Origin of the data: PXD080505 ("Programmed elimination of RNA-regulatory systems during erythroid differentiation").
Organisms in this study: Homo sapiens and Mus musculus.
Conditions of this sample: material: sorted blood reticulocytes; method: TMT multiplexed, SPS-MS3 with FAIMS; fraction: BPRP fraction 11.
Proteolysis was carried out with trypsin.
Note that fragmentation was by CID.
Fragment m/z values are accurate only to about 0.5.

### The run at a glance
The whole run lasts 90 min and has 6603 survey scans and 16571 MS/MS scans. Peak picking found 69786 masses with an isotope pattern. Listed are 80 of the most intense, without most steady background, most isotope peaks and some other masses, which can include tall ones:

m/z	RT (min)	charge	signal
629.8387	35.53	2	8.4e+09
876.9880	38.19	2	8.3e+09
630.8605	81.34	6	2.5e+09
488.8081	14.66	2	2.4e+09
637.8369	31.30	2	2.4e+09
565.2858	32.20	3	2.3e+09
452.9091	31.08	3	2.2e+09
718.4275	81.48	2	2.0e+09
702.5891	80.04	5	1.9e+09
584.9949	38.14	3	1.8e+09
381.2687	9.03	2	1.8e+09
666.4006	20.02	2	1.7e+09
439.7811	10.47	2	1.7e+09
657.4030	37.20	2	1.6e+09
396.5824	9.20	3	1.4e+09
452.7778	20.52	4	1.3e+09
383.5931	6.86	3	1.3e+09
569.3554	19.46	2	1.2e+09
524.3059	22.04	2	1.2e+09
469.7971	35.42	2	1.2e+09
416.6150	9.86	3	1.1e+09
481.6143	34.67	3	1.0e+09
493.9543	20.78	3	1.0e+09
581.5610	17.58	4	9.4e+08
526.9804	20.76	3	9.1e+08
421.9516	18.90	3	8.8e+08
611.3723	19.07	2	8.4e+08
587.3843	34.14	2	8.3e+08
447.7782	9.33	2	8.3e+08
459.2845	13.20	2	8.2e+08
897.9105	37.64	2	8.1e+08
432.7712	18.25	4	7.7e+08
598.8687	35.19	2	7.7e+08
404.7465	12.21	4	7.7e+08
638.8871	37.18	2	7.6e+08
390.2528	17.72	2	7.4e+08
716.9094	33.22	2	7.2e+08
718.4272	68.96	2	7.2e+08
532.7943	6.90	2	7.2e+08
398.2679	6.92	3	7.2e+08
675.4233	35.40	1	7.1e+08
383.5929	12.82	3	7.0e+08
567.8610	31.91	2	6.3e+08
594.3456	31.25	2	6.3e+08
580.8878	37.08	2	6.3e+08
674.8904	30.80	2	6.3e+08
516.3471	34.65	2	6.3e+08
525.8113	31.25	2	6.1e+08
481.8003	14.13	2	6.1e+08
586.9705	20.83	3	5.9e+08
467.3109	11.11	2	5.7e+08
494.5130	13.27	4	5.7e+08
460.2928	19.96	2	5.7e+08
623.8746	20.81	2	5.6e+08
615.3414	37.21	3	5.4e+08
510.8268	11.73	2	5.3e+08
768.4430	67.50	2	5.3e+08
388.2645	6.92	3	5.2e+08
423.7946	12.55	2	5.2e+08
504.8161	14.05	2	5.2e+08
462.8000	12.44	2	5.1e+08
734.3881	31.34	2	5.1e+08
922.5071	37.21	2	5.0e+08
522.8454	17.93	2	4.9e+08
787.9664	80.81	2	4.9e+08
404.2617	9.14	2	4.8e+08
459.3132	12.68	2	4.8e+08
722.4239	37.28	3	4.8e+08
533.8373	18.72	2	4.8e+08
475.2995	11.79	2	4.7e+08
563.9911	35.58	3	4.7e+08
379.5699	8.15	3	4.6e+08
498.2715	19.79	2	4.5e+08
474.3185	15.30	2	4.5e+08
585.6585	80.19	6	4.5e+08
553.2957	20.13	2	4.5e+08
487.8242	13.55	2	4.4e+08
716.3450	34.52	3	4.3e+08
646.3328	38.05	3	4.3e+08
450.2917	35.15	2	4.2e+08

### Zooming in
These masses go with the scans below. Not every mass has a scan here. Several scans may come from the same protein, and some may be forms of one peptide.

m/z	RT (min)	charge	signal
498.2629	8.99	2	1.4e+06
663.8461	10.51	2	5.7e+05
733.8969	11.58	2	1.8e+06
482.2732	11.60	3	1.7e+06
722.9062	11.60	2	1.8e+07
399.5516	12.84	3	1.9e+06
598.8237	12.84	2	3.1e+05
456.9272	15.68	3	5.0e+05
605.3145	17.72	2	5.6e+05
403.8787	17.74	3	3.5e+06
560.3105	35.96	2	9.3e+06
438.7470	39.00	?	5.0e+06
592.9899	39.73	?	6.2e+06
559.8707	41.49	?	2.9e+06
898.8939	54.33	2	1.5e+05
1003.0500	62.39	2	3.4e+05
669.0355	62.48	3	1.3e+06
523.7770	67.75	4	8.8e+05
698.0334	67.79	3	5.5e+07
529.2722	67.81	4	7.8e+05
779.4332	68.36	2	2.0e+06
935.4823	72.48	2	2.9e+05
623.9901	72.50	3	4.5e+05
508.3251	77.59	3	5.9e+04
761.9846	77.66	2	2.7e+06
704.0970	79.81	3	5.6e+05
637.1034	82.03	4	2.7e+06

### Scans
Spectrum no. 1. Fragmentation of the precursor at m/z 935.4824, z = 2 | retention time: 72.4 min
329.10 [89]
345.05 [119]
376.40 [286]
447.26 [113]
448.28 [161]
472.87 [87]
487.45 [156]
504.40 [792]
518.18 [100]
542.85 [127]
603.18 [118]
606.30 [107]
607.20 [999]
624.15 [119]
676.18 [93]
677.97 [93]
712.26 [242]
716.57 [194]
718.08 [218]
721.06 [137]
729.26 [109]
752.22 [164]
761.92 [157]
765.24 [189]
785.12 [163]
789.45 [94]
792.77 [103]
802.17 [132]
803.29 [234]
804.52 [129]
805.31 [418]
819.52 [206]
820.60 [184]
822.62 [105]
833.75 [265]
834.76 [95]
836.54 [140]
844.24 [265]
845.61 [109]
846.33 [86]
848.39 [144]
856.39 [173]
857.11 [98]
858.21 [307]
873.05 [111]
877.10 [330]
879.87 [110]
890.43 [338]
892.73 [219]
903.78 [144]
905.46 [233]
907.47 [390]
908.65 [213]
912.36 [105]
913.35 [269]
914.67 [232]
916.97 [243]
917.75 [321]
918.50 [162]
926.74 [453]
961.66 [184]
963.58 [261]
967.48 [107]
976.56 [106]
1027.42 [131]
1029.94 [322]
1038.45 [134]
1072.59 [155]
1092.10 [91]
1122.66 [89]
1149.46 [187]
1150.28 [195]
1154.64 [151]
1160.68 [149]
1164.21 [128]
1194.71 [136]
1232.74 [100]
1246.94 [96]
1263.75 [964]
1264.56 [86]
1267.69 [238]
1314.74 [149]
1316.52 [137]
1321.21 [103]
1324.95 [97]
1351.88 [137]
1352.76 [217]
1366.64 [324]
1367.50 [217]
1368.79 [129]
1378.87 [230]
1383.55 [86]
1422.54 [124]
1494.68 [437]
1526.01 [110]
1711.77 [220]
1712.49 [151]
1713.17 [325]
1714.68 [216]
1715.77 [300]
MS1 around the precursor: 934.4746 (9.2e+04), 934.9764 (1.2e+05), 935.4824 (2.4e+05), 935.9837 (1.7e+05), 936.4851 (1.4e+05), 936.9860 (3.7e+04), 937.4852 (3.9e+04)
Candidate sequences:
  (tmt)-DFDNWC(cam)SLVQK(tmt) - 0.99
Identified fragments:
376.40	y(1)+
504.40	y(2)+
607.20	b(3)+
716.57	y(4)+
890.43	b(5)-NH3+
907.47	b(5)+
908.65	b(5)+ iso1
926.74	p-H2O++
963.58	y(6)+
1154.64	b(7)+
1263.75	y(8)+
1264.56	y(8)+ iso1
1267.69	b(8)+
1366.64	b(9)+
1367.50	b(9)+ iso1
1378.87	y(9)+
1494.68	b(10)+

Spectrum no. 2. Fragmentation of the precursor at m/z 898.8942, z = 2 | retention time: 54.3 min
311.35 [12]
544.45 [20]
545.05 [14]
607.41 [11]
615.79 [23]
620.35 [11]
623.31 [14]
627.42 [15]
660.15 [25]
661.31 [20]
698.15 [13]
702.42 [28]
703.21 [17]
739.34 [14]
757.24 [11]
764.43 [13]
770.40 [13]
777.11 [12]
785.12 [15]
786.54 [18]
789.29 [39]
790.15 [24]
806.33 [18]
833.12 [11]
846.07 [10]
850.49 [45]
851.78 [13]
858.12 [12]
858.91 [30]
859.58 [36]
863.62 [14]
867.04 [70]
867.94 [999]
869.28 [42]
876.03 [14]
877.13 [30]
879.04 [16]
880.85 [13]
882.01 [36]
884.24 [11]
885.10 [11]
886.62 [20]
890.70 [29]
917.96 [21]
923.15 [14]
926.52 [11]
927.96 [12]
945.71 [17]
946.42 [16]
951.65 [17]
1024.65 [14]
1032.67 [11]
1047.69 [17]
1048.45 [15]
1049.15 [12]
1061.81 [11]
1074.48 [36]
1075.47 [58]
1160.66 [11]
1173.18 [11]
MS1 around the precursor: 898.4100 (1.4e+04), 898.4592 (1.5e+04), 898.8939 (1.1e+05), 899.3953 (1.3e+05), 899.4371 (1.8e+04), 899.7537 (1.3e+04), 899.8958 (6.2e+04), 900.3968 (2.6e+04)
Candidate sequences: no confident match

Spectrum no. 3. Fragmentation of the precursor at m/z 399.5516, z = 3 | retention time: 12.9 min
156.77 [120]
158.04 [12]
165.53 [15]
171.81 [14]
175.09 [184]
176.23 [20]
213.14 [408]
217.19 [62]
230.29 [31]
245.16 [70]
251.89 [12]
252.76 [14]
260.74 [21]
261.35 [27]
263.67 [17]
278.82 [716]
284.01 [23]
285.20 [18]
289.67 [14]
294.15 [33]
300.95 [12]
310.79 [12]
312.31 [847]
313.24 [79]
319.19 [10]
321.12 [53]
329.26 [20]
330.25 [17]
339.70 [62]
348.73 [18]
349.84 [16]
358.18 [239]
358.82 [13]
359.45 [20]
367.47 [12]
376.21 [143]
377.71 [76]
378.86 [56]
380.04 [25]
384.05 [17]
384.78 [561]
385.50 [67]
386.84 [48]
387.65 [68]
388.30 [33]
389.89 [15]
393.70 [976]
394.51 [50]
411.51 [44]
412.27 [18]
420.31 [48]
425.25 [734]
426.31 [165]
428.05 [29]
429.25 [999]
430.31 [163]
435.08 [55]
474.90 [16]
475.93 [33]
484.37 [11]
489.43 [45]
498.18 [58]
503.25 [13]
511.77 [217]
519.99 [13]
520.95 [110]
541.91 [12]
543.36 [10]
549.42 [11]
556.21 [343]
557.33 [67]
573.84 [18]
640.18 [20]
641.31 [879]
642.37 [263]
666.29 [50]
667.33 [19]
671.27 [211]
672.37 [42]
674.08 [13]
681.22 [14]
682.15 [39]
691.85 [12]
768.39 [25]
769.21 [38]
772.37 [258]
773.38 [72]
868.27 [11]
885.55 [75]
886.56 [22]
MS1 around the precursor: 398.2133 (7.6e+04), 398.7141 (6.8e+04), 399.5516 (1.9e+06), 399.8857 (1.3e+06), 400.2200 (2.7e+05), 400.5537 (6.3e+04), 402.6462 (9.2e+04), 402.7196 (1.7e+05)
Candidate sequences:
  (tmt)-QAPDMLHR - 0.99
Identified fragments:
156.77	y(2)++
175.09	y(1)+
213.14	y(3)++
278.82	y(4)++
294.15	y(2)-H2O+
312.31	y(2)+ or b(4)-H2O++
321.12	b(4)++
358.18	b(1)+
377.71	b(5)-H2O++
384.78	y(6)++
386.84	b(5)++
393.70	p-H2O+++
420.31	y(7)++
425.25	y(3)+
426.31	y(3)+ iso1
429.25	b(2)+
430.31	b(2)+ iso1
511.77	b(7)++
556.21	y(4)+
557.33	y(4)+ iso1
641.31	b(4)+
642.37	b(4)+ iso1
671.27	y(5)+
672.37	y(5)+ iso1
768.39	y(6)+
772.37	b(5)+
773.38	b(5)+ iso1
885.55	b(6)+
886.56	b(6)+ iso1

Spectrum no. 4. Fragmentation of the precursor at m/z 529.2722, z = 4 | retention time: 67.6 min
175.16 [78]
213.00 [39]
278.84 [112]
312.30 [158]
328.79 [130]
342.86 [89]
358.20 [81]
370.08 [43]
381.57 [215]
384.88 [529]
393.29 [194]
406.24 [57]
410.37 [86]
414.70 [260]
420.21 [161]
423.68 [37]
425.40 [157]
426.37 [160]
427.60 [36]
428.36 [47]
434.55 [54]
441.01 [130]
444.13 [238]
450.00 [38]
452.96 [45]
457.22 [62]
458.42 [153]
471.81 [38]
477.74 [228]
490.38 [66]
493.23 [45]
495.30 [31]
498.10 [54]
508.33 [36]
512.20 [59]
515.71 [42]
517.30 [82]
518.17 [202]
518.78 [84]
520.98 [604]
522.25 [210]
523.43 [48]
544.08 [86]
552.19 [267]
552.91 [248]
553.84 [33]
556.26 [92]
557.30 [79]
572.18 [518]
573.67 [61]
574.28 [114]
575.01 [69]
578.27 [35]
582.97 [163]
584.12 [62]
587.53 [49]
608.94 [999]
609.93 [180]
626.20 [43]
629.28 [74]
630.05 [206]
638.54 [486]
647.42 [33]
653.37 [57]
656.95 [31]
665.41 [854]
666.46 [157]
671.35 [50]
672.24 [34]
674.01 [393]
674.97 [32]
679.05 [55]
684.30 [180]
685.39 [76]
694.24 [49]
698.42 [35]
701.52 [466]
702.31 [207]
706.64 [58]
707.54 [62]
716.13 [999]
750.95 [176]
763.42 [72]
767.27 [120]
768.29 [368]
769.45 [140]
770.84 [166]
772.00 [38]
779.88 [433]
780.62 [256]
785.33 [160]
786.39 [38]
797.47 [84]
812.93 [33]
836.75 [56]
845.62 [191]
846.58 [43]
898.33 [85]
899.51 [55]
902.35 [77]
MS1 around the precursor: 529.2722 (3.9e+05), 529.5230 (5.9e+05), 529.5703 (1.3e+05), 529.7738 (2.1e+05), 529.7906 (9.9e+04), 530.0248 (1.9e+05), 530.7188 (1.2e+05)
Candidate sequences: no reliable match

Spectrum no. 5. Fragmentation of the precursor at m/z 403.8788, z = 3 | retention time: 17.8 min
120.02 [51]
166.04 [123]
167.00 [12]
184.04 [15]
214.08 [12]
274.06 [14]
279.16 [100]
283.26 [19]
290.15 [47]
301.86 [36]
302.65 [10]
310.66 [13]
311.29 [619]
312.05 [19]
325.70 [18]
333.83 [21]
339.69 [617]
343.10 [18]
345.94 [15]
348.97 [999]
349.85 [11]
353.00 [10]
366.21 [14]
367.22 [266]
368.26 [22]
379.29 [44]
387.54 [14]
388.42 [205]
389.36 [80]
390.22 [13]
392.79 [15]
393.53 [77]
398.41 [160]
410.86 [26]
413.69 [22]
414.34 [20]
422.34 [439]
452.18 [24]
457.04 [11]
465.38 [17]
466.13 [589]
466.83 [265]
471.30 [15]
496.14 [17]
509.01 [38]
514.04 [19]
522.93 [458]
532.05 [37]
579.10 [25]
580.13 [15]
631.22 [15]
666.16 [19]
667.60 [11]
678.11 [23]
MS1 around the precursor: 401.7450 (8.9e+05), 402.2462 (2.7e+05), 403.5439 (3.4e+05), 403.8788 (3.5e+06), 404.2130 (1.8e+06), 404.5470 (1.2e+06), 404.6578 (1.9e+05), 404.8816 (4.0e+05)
Candidate sequences:
  (tmt)-HPDSHQLF - 0.95
Identified fragments:
120.02	F immonium
166.04	y(1)+
279.16	y(2)+
290.15	b(3)++
311.29	b(6)+++
333.83	b(4)++
348.97	b(7)+++
367.22	b(1)+
368.26	b(1)+ iso1
422.34	y(7)++
466.13	b(6)++
522.93	b(7)++
579.10	b(3)+

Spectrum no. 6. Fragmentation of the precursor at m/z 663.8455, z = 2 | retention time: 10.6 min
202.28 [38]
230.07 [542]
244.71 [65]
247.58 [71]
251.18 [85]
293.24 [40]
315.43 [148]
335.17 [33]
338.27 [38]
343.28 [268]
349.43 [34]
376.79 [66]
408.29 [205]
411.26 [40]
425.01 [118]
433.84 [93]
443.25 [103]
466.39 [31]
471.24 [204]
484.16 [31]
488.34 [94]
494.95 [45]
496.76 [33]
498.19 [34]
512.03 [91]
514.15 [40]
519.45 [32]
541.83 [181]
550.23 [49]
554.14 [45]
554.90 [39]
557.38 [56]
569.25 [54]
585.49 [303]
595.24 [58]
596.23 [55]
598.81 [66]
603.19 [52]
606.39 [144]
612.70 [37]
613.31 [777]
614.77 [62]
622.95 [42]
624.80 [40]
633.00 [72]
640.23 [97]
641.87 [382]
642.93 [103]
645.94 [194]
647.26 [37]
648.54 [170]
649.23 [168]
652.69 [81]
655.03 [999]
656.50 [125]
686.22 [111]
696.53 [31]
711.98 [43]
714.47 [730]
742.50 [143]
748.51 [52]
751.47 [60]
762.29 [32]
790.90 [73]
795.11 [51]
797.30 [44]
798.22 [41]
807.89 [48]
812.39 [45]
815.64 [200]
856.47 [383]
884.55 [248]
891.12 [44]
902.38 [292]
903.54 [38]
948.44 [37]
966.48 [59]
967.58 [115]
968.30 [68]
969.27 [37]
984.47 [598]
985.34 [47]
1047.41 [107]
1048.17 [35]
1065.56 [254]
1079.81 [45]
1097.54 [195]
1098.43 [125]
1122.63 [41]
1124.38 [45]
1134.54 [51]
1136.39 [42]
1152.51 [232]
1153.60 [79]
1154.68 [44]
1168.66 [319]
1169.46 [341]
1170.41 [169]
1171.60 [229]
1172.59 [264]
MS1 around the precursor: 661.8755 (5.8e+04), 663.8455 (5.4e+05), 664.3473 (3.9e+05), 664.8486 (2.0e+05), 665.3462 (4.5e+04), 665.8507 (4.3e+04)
Candidate sequences:
  (tmt)-LQNETSYSR - 0.99
Identified fragments:
315.43	a(1)+
343.28	b(1)+
408.29	y(3)-NH3+
425.01	y(3)+
443.25	a(2)+
471.24	b(2)+
512.03	y(4)+
557.38	a(3)+
585.49	b(3)+
595.24	y(5)-H2O+
613.31	y(5)+
655.03	p-H2O++
696.53	b(4)-H2O+
714.47	b(4)+
742.50	y(6)+
815.64	b(5)+
856.47	y(7)+
884.55	b(6)-H2O+
902.38	b(6)+
903.54	b(6)+ iso1
966.48	y(8)-H2O+
984.47	y(8)+
985.34	y(8)+ iso1
1047.41	b(7)-H2O+
1065.56	b(7)+
1134.54	b(8)-H2O+
1152.51	b(8)+
1153.60	b(8)+ iso1

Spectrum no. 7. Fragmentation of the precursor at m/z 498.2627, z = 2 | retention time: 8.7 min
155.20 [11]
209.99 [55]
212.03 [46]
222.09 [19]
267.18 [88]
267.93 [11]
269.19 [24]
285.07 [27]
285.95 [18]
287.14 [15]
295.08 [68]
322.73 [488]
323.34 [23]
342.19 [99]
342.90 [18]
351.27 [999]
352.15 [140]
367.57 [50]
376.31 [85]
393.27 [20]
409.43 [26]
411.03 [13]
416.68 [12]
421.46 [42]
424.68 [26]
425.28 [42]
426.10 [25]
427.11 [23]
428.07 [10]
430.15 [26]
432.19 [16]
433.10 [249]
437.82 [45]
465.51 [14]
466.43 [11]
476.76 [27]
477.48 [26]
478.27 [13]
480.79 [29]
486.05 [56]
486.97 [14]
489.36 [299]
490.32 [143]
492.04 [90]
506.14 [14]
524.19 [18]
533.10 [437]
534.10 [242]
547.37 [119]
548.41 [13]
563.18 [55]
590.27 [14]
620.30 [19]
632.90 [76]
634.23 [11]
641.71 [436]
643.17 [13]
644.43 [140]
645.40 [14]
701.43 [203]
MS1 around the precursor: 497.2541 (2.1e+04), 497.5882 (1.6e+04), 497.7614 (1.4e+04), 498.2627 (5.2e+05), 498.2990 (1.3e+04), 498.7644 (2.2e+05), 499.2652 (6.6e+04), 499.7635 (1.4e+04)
Candidate sequences:
  MYGPGGGK(tmt) - 0.99
Identified fragments:
267.18	a(2)+
295.08	b(2)+
322.73	y(5)++
351.27	y(6)++
352.15	b(3)+
376.31	y(1)+
489.36	p-H2O++
490.32	y(3)+
547.37	y(4)+
548.41	y(4)+ iso1
563.18	b(6)+
644.43	y(5)+
645.40	y(5)+ iso1
701.43	y(6)+

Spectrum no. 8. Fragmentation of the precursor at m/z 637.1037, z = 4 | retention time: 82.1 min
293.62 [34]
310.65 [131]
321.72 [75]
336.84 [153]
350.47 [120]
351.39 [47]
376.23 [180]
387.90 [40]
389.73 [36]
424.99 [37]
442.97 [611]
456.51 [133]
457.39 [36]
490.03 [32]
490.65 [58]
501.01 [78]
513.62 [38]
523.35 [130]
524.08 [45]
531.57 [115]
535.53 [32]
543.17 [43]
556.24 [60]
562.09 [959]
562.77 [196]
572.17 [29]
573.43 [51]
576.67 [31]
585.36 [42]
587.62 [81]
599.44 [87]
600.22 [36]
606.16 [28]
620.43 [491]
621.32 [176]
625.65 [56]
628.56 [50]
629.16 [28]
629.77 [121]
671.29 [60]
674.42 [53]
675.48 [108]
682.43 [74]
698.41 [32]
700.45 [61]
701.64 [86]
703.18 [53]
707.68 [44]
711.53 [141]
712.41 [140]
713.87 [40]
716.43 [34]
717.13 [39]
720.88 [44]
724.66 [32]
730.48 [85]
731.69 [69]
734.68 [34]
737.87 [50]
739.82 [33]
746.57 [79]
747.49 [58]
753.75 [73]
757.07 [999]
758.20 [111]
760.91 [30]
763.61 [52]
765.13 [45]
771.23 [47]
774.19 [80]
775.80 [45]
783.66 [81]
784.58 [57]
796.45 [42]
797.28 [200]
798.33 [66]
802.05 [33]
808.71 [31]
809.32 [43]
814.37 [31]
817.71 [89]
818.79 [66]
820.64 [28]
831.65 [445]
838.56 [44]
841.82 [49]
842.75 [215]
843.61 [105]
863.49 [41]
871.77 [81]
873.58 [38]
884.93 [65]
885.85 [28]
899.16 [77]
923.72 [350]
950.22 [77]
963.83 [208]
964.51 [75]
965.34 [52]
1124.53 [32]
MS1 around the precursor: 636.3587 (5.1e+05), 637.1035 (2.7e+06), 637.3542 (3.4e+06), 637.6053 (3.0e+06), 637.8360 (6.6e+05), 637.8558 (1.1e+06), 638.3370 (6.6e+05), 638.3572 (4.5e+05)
Candidate sequences:
  (tmt)-K(tmt)IPNPDFFEDLEPFK(tmt) with a sodium ion in place of a proton (+21.982 Da) (unlocalised) - 0.90
Identified fragments:
310.65	y(3)++
376.23	y(1)+
442.97	y(5)++
456.51	b(4)++
523.35	y(2)+
562.09	b(6)++
587.62	b(1)+
620.43	y(3)+
621.32	y(3)+ iso1
774.19	b(9)++
817.71	y(11)++
831.65	b(10)++
923.72	y(13)++
963.83	b(12)++

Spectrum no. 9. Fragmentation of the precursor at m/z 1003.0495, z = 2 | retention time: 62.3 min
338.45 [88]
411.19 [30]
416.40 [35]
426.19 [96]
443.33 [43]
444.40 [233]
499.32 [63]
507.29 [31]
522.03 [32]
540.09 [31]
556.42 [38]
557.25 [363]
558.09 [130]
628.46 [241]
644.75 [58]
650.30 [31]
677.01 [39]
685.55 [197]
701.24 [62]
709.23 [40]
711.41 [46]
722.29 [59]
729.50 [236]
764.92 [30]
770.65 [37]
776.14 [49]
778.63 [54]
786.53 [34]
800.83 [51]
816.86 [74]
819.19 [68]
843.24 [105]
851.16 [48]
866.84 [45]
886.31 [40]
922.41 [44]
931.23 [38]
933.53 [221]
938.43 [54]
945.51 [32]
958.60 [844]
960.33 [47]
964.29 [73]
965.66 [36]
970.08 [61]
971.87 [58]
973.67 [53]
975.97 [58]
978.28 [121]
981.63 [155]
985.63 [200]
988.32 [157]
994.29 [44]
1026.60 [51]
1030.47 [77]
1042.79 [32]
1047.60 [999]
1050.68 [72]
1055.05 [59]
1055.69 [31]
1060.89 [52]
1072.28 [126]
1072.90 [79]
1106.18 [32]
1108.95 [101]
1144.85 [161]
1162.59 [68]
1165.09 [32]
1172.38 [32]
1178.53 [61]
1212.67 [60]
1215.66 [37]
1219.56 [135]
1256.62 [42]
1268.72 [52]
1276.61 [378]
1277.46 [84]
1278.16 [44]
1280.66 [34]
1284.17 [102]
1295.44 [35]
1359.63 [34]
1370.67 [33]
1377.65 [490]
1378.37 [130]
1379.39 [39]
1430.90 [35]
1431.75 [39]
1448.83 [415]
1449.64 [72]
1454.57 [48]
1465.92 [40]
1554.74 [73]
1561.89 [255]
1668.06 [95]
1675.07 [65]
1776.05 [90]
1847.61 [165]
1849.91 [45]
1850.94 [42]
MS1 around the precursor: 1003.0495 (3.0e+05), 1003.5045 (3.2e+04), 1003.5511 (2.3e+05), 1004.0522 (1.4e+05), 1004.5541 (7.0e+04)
Candidate sequences:
  (tmt)-TLLATGGDNPNSLAIYR - 0.99
Identified fragments:
338.45	y(2)+
416.40	a(2)+
426.19	b(2)-H2O+
444.40	b(2)+
557.25	b(3)+
558.09	b(3)+ iso1
628.46	b(4)+
711.41	b(5)-H2O+
722.29	y(6)+
729.50	b(5)+
786.53	b(6)+
843.24	b(7)+
933.53	y(8)+
958.60	b(8)+
1030.47	y(9)-NH3+
1047.60	y(9)+
1055.69	b(9)-NH3+
1162.59	y(10)+
1219.56	y(11)+
1276.61	y(12)+
1277.46	y(12)+ iso1
1359.63	y(13)-H2O+
1370.67	b(12)+
1377.65	y(13)+
1431.75	y(14)-NH3+
1448.83	y(14)+
1449.64	y(14)+ iso1
1465.92	b(13)-H2O+
1554.74	b(14)+
1561.89	y(15)+
1668.06	b(15)+

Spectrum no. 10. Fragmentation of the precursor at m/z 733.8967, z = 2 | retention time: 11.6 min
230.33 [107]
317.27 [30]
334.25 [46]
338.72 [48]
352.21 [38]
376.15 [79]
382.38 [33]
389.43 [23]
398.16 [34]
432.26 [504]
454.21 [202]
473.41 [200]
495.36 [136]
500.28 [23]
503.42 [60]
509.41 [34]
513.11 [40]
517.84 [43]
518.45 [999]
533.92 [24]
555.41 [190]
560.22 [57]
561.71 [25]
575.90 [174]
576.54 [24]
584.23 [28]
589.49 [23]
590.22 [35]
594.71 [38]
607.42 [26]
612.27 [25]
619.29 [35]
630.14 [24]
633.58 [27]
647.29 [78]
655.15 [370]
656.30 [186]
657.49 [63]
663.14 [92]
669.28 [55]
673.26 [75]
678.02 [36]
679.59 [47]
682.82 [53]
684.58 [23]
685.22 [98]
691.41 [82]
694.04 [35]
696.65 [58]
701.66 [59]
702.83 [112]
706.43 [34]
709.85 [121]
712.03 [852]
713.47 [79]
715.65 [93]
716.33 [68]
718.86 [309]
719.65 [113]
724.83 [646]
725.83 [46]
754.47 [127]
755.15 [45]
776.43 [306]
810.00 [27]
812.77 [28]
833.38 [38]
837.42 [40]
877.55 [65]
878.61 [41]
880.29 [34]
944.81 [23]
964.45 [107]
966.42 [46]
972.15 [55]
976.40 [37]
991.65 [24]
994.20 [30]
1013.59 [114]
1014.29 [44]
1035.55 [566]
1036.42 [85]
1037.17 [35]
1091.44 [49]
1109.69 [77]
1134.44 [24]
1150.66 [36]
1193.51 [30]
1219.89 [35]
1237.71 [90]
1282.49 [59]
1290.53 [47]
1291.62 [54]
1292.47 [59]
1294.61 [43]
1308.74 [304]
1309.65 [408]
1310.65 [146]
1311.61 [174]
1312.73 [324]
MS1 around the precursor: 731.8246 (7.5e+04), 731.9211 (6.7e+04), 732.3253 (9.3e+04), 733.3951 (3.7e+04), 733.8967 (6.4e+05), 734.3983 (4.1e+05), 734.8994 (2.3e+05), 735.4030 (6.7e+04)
Candidate sequences: none found

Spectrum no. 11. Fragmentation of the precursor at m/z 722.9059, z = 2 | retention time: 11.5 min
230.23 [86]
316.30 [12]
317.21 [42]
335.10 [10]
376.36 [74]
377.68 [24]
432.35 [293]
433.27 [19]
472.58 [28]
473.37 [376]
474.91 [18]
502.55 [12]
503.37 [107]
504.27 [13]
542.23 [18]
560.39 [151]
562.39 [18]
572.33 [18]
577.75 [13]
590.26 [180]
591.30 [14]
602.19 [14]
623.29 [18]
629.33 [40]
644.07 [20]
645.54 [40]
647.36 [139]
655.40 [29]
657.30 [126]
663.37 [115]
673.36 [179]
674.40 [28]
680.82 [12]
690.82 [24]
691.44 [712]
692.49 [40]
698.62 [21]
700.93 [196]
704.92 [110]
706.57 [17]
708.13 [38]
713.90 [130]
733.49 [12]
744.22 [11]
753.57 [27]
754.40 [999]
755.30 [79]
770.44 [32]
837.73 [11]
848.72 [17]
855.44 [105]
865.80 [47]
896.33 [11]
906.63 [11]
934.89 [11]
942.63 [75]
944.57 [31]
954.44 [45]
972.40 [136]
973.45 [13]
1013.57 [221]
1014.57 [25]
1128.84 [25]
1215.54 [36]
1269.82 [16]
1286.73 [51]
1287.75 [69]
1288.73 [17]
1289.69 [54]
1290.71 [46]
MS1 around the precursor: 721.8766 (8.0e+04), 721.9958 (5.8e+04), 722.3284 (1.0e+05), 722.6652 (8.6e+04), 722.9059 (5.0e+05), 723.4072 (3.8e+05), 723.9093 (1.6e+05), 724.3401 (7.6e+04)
Candidate sequences:
  (tmt)-SDASTPPSPK(tmt) - 0.99
Identified fragments:
317.21	b(1)+
376.36	y(1)+
377.68	y(5)++
432.35	b(2)+
433.27	b(2)+ iso1
473.37	y(2)+
503.37	b(3)+
504.27	b(3)+ iso1
560.39	y(3)+
590.26	b(4)+
591.30	b(4)+ iso1
657.30	y(4)+
663.37	a(5)+
673.36	b(5)-H2O+
674.40	b(5)-H2O+ iso1
691.44	b(5)+
692.49	b(5)+ iso1
713.90	p-H2O++
754.40	y(5)+
755.30	y(5)+ iso1
770.44	b(6)-H2O+
855.44	y(6)+
942.63	y(7)+
944.57	a(8)+
954.44	b(8)-H2O+
972.40	b(8)+
973.45	b(8)+ iso1
1013.57	y(8)+
1014.57	y(8)+ iso1
1128.84	y(9)+

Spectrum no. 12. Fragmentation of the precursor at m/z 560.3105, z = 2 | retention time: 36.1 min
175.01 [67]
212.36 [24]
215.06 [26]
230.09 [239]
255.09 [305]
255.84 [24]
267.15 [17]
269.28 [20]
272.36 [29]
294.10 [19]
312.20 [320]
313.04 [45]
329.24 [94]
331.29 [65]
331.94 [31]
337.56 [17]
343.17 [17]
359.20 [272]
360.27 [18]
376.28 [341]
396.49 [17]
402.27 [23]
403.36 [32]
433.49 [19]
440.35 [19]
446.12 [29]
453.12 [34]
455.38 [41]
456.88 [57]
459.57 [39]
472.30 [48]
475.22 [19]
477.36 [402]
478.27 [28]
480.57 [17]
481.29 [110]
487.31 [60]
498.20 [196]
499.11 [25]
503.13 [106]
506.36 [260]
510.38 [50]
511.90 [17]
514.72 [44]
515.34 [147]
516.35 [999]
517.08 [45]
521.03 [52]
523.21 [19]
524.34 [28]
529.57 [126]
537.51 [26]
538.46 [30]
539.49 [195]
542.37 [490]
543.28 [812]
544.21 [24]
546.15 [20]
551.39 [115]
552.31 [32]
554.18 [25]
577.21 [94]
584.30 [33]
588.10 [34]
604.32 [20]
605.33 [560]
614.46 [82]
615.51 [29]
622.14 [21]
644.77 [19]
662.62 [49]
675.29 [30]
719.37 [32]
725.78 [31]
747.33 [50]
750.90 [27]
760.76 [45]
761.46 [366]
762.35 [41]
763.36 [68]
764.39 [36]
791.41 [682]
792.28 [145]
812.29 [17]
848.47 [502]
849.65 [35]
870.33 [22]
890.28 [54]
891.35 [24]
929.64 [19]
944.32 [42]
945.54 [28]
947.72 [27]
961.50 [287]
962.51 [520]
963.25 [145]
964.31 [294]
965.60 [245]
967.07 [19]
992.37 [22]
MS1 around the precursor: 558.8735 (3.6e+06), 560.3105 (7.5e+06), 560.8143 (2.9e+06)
Candidate sequences:
  (tmt)-EFVWGPR - 0.98
Identified fragments:
312.20	y(3)-NH3+
329.24	y(3)+
331.29	a(1)+
359.20	b(1)+
360.27	b(1)+ iso1
498.20	y(4)-NH3+
499.11	y(4)-NH3+ iso1
506.36	b(2)+
515.34	y(4)+
551.39	p-H2O++
605.33	b(3)+
614.46	y(5)+
615.51	y(5)+ iso1
761.46	y(6)+
762.35	y(6)+ iso1
791.41	b(4)+
792.28	b(4)+ iso1
848.47	b(5)+
849.65	b(5)+ iso1
945.54	b(6)+

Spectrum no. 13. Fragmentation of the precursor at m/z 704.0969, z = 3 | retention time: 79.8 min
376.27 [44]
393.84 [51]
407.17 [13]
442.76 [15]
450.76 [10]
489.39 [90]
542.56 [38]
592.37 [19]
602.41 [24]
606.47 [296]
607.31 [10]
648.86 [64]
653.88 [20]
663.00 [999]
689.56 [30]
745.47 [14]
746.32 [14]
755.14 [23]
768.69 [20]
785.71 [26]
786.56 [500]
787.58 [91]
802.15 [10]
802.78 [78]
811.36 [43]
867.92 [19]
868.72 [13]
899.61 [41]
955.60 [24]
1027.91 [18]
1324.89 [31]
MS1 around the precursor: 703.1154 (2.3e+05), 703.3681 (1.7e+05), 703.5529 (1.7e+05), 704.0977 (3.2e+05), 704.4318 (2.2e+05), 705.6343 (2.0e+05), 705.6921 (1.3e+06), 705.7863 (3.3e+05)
Candidate sequences:
  (tmt)-LLHGYAAQQLPSLLK(tmt) - 0.99
Identified fragments:
376.27	y(1)+
393.84	y(5)++
489.39	y(2)+
542.56	b(8)++
602.41	y(3)+
606.47	b(9)++
663.00	b(10)++
689.56	y(4)+
755.14	b(12)++
768.69	y(5)-H2O+
786.56	y(5)+
787.58	y(5)+ iso1
811.36	b(13)++
899.61	y(6)+
955.60	b(7)+
1324.89	b(10)+

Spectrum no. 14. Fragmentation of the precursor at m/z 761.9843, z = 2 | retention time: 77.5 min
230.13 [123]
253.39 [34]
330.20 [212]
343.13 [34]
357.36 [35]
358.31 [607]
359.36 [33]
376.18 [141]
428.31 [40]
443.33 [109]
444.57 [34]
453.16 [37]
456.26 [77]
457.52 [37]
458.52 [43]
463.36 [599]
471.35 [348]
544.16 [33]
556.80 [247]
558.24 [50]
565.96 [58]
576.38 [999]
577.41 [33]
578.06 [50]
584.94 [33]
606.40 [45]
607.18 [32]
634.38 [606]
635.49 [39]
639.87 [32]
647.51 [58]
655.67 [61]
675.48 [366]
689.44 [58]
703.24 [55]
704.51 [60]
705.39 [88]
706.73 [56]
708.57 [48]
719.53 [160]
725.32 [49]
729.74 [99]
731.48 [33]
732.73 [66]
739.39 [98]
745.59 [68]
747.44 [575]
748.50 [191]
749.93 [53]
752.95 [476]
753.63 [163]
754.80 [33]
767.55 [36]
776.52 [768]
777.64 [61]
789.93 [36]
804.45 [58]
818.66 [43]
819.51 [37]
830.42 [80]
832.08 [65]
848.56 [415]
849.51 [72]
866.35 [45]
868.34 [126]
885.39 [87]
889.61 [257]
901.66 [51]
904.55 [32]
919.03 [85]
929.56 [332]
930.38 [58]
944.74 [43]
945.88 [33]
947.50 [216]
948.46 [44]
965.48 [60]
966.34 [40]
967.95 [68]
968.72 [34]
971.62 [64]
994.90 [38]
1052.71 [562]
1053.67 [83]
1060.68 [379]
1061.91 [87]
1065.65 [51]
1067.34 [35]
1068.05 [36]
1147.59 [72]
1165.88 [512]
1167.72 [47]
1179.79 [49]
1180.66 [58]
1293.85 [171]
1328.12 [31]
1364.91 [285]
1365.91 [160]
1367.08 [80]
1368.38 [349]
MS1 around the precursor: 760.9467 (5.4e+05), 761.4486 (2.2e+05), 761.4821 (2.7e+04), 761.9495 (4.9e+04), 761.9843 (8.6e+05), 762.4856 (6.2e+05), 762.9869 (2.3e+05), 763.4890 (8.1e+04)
Candidate sequences:
  (tmt)-QLYLTVLSK(tmt) - 0.99
Identified fragments:
330.20	a(1)+
358.31	b(1)+ or y(1)-H2O+
376.18	y(1)+
443.33	a(2)+
463.36	y(2)+
471.35	b(2)+
576.38	y(3)+
577.41	y(3)+ iso1
606.40	a(3)+
634.38	b(3)+
635.49	b(3)+ iso1
675.48	y(4)+
719.53	a(4)+
747.44	b(4)+
748.50	b(4)+ iso1
752.95	p-H2O++
776.52	y(5)+
777.64	y(5)+ iso1
830.42	b(5)-H2O+
848.56	b(5)+
849.51	b(5)+ iso1
889.61	y(6)+
929.56	b(6)-H2O+
930.38	b(6)-H2O+ iso1
947.50	b(6)+
948.46	b(6)+ iso1
1052.71	y(7)+
1053.67	y(7)+ iso1
1060.68	b(7)+
1165.88	y(8)+

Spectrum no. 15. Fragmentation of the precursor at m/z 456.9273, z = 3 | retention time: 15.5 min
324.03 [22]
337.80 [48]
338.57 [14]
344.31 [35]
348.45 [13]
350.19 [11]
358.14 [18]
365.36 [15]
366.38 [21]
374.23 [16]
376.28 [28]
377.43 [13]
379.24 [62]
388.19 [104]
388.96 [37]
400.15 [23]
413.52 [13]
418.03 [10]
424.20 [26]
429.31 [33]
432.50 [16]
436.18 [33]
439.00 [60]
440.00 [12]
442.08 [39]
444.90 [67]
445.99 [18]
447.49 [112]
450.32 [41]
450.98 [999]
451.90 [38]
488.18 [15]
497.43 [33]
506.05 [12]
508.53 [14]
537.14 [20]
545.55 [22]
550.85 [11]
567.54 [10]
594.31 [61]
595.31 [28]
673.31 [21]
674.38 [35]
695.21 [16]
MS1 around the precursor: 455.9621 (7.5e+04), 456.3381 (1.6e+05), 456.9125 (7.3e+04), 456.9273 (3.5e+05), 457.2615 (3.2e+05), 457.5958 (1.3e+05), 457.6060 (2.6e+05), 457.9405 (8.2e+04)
Candidate sequences:
  (tmt)-SYGHTFAK(tmt) - 0.95
Identified fragments:
337.80	b(4)++
376.28	y(1)+
388.19	b(5)++
447.49	y(2)+
450.98	p-H2O+++
497.43	b(7)++
594.31	y(3)+
595.31	y(3)+ iso1
674.38	b(4)+

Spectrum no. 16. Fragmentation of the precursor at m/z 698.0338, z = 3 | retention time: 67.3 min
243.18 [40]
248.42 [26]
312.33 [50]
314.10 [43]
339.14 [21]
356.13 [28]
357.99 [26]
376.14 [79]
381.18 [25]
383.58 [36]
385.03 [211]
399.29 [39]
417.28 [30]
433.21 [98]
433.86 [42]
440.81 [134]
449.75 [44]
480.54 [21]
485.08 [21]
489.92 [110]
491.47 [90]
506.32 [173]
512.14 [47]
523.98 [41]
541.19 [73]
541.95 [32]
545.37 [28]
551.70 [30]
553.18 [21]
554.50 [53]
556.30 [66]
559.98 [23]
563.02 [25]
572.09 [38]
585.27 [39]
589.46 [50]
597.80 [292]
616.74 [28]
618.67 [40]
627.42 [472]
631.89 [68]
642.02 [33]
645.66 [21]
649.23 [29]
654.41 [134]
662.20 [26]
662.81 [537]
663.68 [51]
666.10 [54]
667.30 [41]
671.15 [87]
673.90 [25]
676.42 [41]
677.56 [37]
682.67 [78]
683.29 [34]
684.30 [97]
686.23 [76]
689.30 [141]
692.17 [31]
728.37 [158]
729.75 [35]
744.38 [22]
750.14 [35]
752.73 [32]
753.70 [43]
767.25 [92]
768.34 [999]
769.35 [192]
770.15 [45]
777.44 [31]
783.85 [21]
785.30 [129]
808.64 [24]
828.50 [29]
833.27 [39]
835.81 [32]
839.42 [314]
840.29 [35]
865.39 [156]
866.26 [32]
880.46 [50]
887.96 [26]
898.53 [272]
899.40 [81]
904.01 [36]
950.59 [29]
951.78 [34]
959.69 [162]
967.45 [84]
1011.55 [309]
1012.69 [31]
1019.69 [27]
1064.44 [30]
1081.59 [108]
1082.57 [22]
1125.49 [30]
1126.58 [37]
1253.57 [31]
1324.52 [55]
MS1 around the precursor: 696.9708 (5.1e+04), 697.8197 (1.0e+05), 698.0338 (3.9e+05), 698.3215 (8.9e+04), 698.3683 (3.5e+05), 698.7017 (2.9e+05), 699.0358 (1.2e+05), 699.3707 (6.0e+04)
Relative to scan 3, the neutral mass is about 895.45 Da heavier. Recurring here: scan 3's y(4)+ and y(6)+. Moved by the same mass, divided by the ion's charge: scan 3's b(1)+ to 1253.57 (b(8)+ here), b(7)++ to 959.69 (b(14)++ here).
Candidate sequences:
  (tmt)-QYYTLLNQAPDMLHR - 0.99
Identified fragments:
506.32	b(6)++
556.30	y(4)+
597.80	y(10)++
627.42	b(8)++
654.41	y(11)++
662.81	b(9)++
684.30	b(3)+
768.34	y(6)+
769.35	y(6)+ iso1
785.30	b(4)+
839.42	y(7)+
840.29	y(7)+ iso1
880.46	b(5)-H2O+
898.53	b(5)+
899.40	b(5)+ iso1
959.69	b(14)++
967.45	y(8)+
1011.55	b(6)+
1012.69	b(6)+ iso1
1081.59	y(9)+
1082.57	y(9)+ iso1
1125.49	b(7)+
1253.57	b(8)+

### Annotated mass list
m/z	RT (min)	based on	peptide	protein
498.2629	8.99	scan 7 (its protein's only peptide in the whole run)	MYGPGGGK(tmt)	ZG16B (rests on one peptide)
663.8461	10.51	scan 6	(tmt)-LQNETSYSR	Dcaf12
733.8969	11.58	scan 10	unknown	-
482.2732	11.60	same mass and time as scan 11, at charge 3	(tmt)-SDASTPPSPK(tmt)	Canx
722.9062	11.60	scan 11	(tmt)-SDASTPPSPK(tmt)	Canx
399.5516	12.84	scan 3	(tmt)-QAPDMLHR	G3bp1
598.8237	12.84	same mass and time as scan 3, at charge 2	(tmt)-QAPDMLHR	G3bp1
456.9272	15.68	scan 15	(tmt)-SYGHTFAK(tmt)	Arfgef2
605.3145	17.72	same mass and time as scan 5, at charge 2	(tmt)-HPDSHQLF	G3bp1
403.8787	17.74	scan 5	(tmt)-HPDSHQLF	G3bp1
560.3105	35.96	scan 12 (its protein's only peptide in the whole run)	(tmt)-EFVWGPR	Ogfr (or a close relative) (rests on one peptide)
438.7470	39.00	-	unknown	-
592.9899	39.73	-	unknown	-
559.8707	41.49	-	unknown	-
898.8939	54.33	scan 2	unknown	-
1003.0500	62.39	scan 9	(tmt)-TLLATGGDNPNSLAIYR	Dcaf12
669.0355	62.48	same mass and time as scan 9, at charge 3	(tmt)-TLLATGGDNPNSLAIYR	Dcaf12
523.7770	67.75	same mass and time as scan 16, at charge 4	(tmt)-QYYTLLNQAPDMLHR	G3bp1
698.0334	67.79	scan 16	(tmt)-QYYTLLNQAPDMLHR	G3bp1
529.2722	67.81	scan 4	unknown	-
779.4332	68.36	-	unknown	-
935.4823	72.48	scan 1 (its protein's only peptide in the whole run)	(tmt)-DFDNWC(cam)SLVQK(tmt)	Atg4a (rests on one peptide)
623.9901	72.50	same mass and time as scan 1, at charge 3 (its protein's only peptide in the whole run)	(tmt)-DFDNWC(cam)SLVQK(tmt)	Atg4a (rests on one peptide)
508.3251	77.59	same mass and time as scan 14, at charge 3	(tmt)-QLYLTVLSK(tmt)	Xpo1
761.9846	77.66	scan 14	(tmt)-QLYLTVLSK(tmt)	Xpo1
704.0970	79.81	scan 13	(tmt)-LLHGYAAQQLPSLLK(tmt)	Dcaf12
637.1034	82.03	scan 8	(tmt)-K(tmt)IPNPDFFEDLEPFK(tmt) plus a sodium ion in place of a proton (+21.982 Da), site not determined	Canx

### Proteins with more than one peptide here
- Scans 3, 5 and 16: 3 peptides of Ras GTPase-activating protein-binding protein 1 (G3bp1, P97855). These scans cover residues 18-32 and 334-341 of its 465 residues.
- Scans 6, 9 and 13: 3 peptides of DDB1- and CUL4-associated factor 12 (Dcaf12, Q8BGZ3). These scans cover residues 57-80 and 153-169 of its 453 residues.
- Scans 8 and 11: 2 peptides of Calnexin (Canx, P35564). These scans cover residues 49-58 and 402-416 of its 591 residues.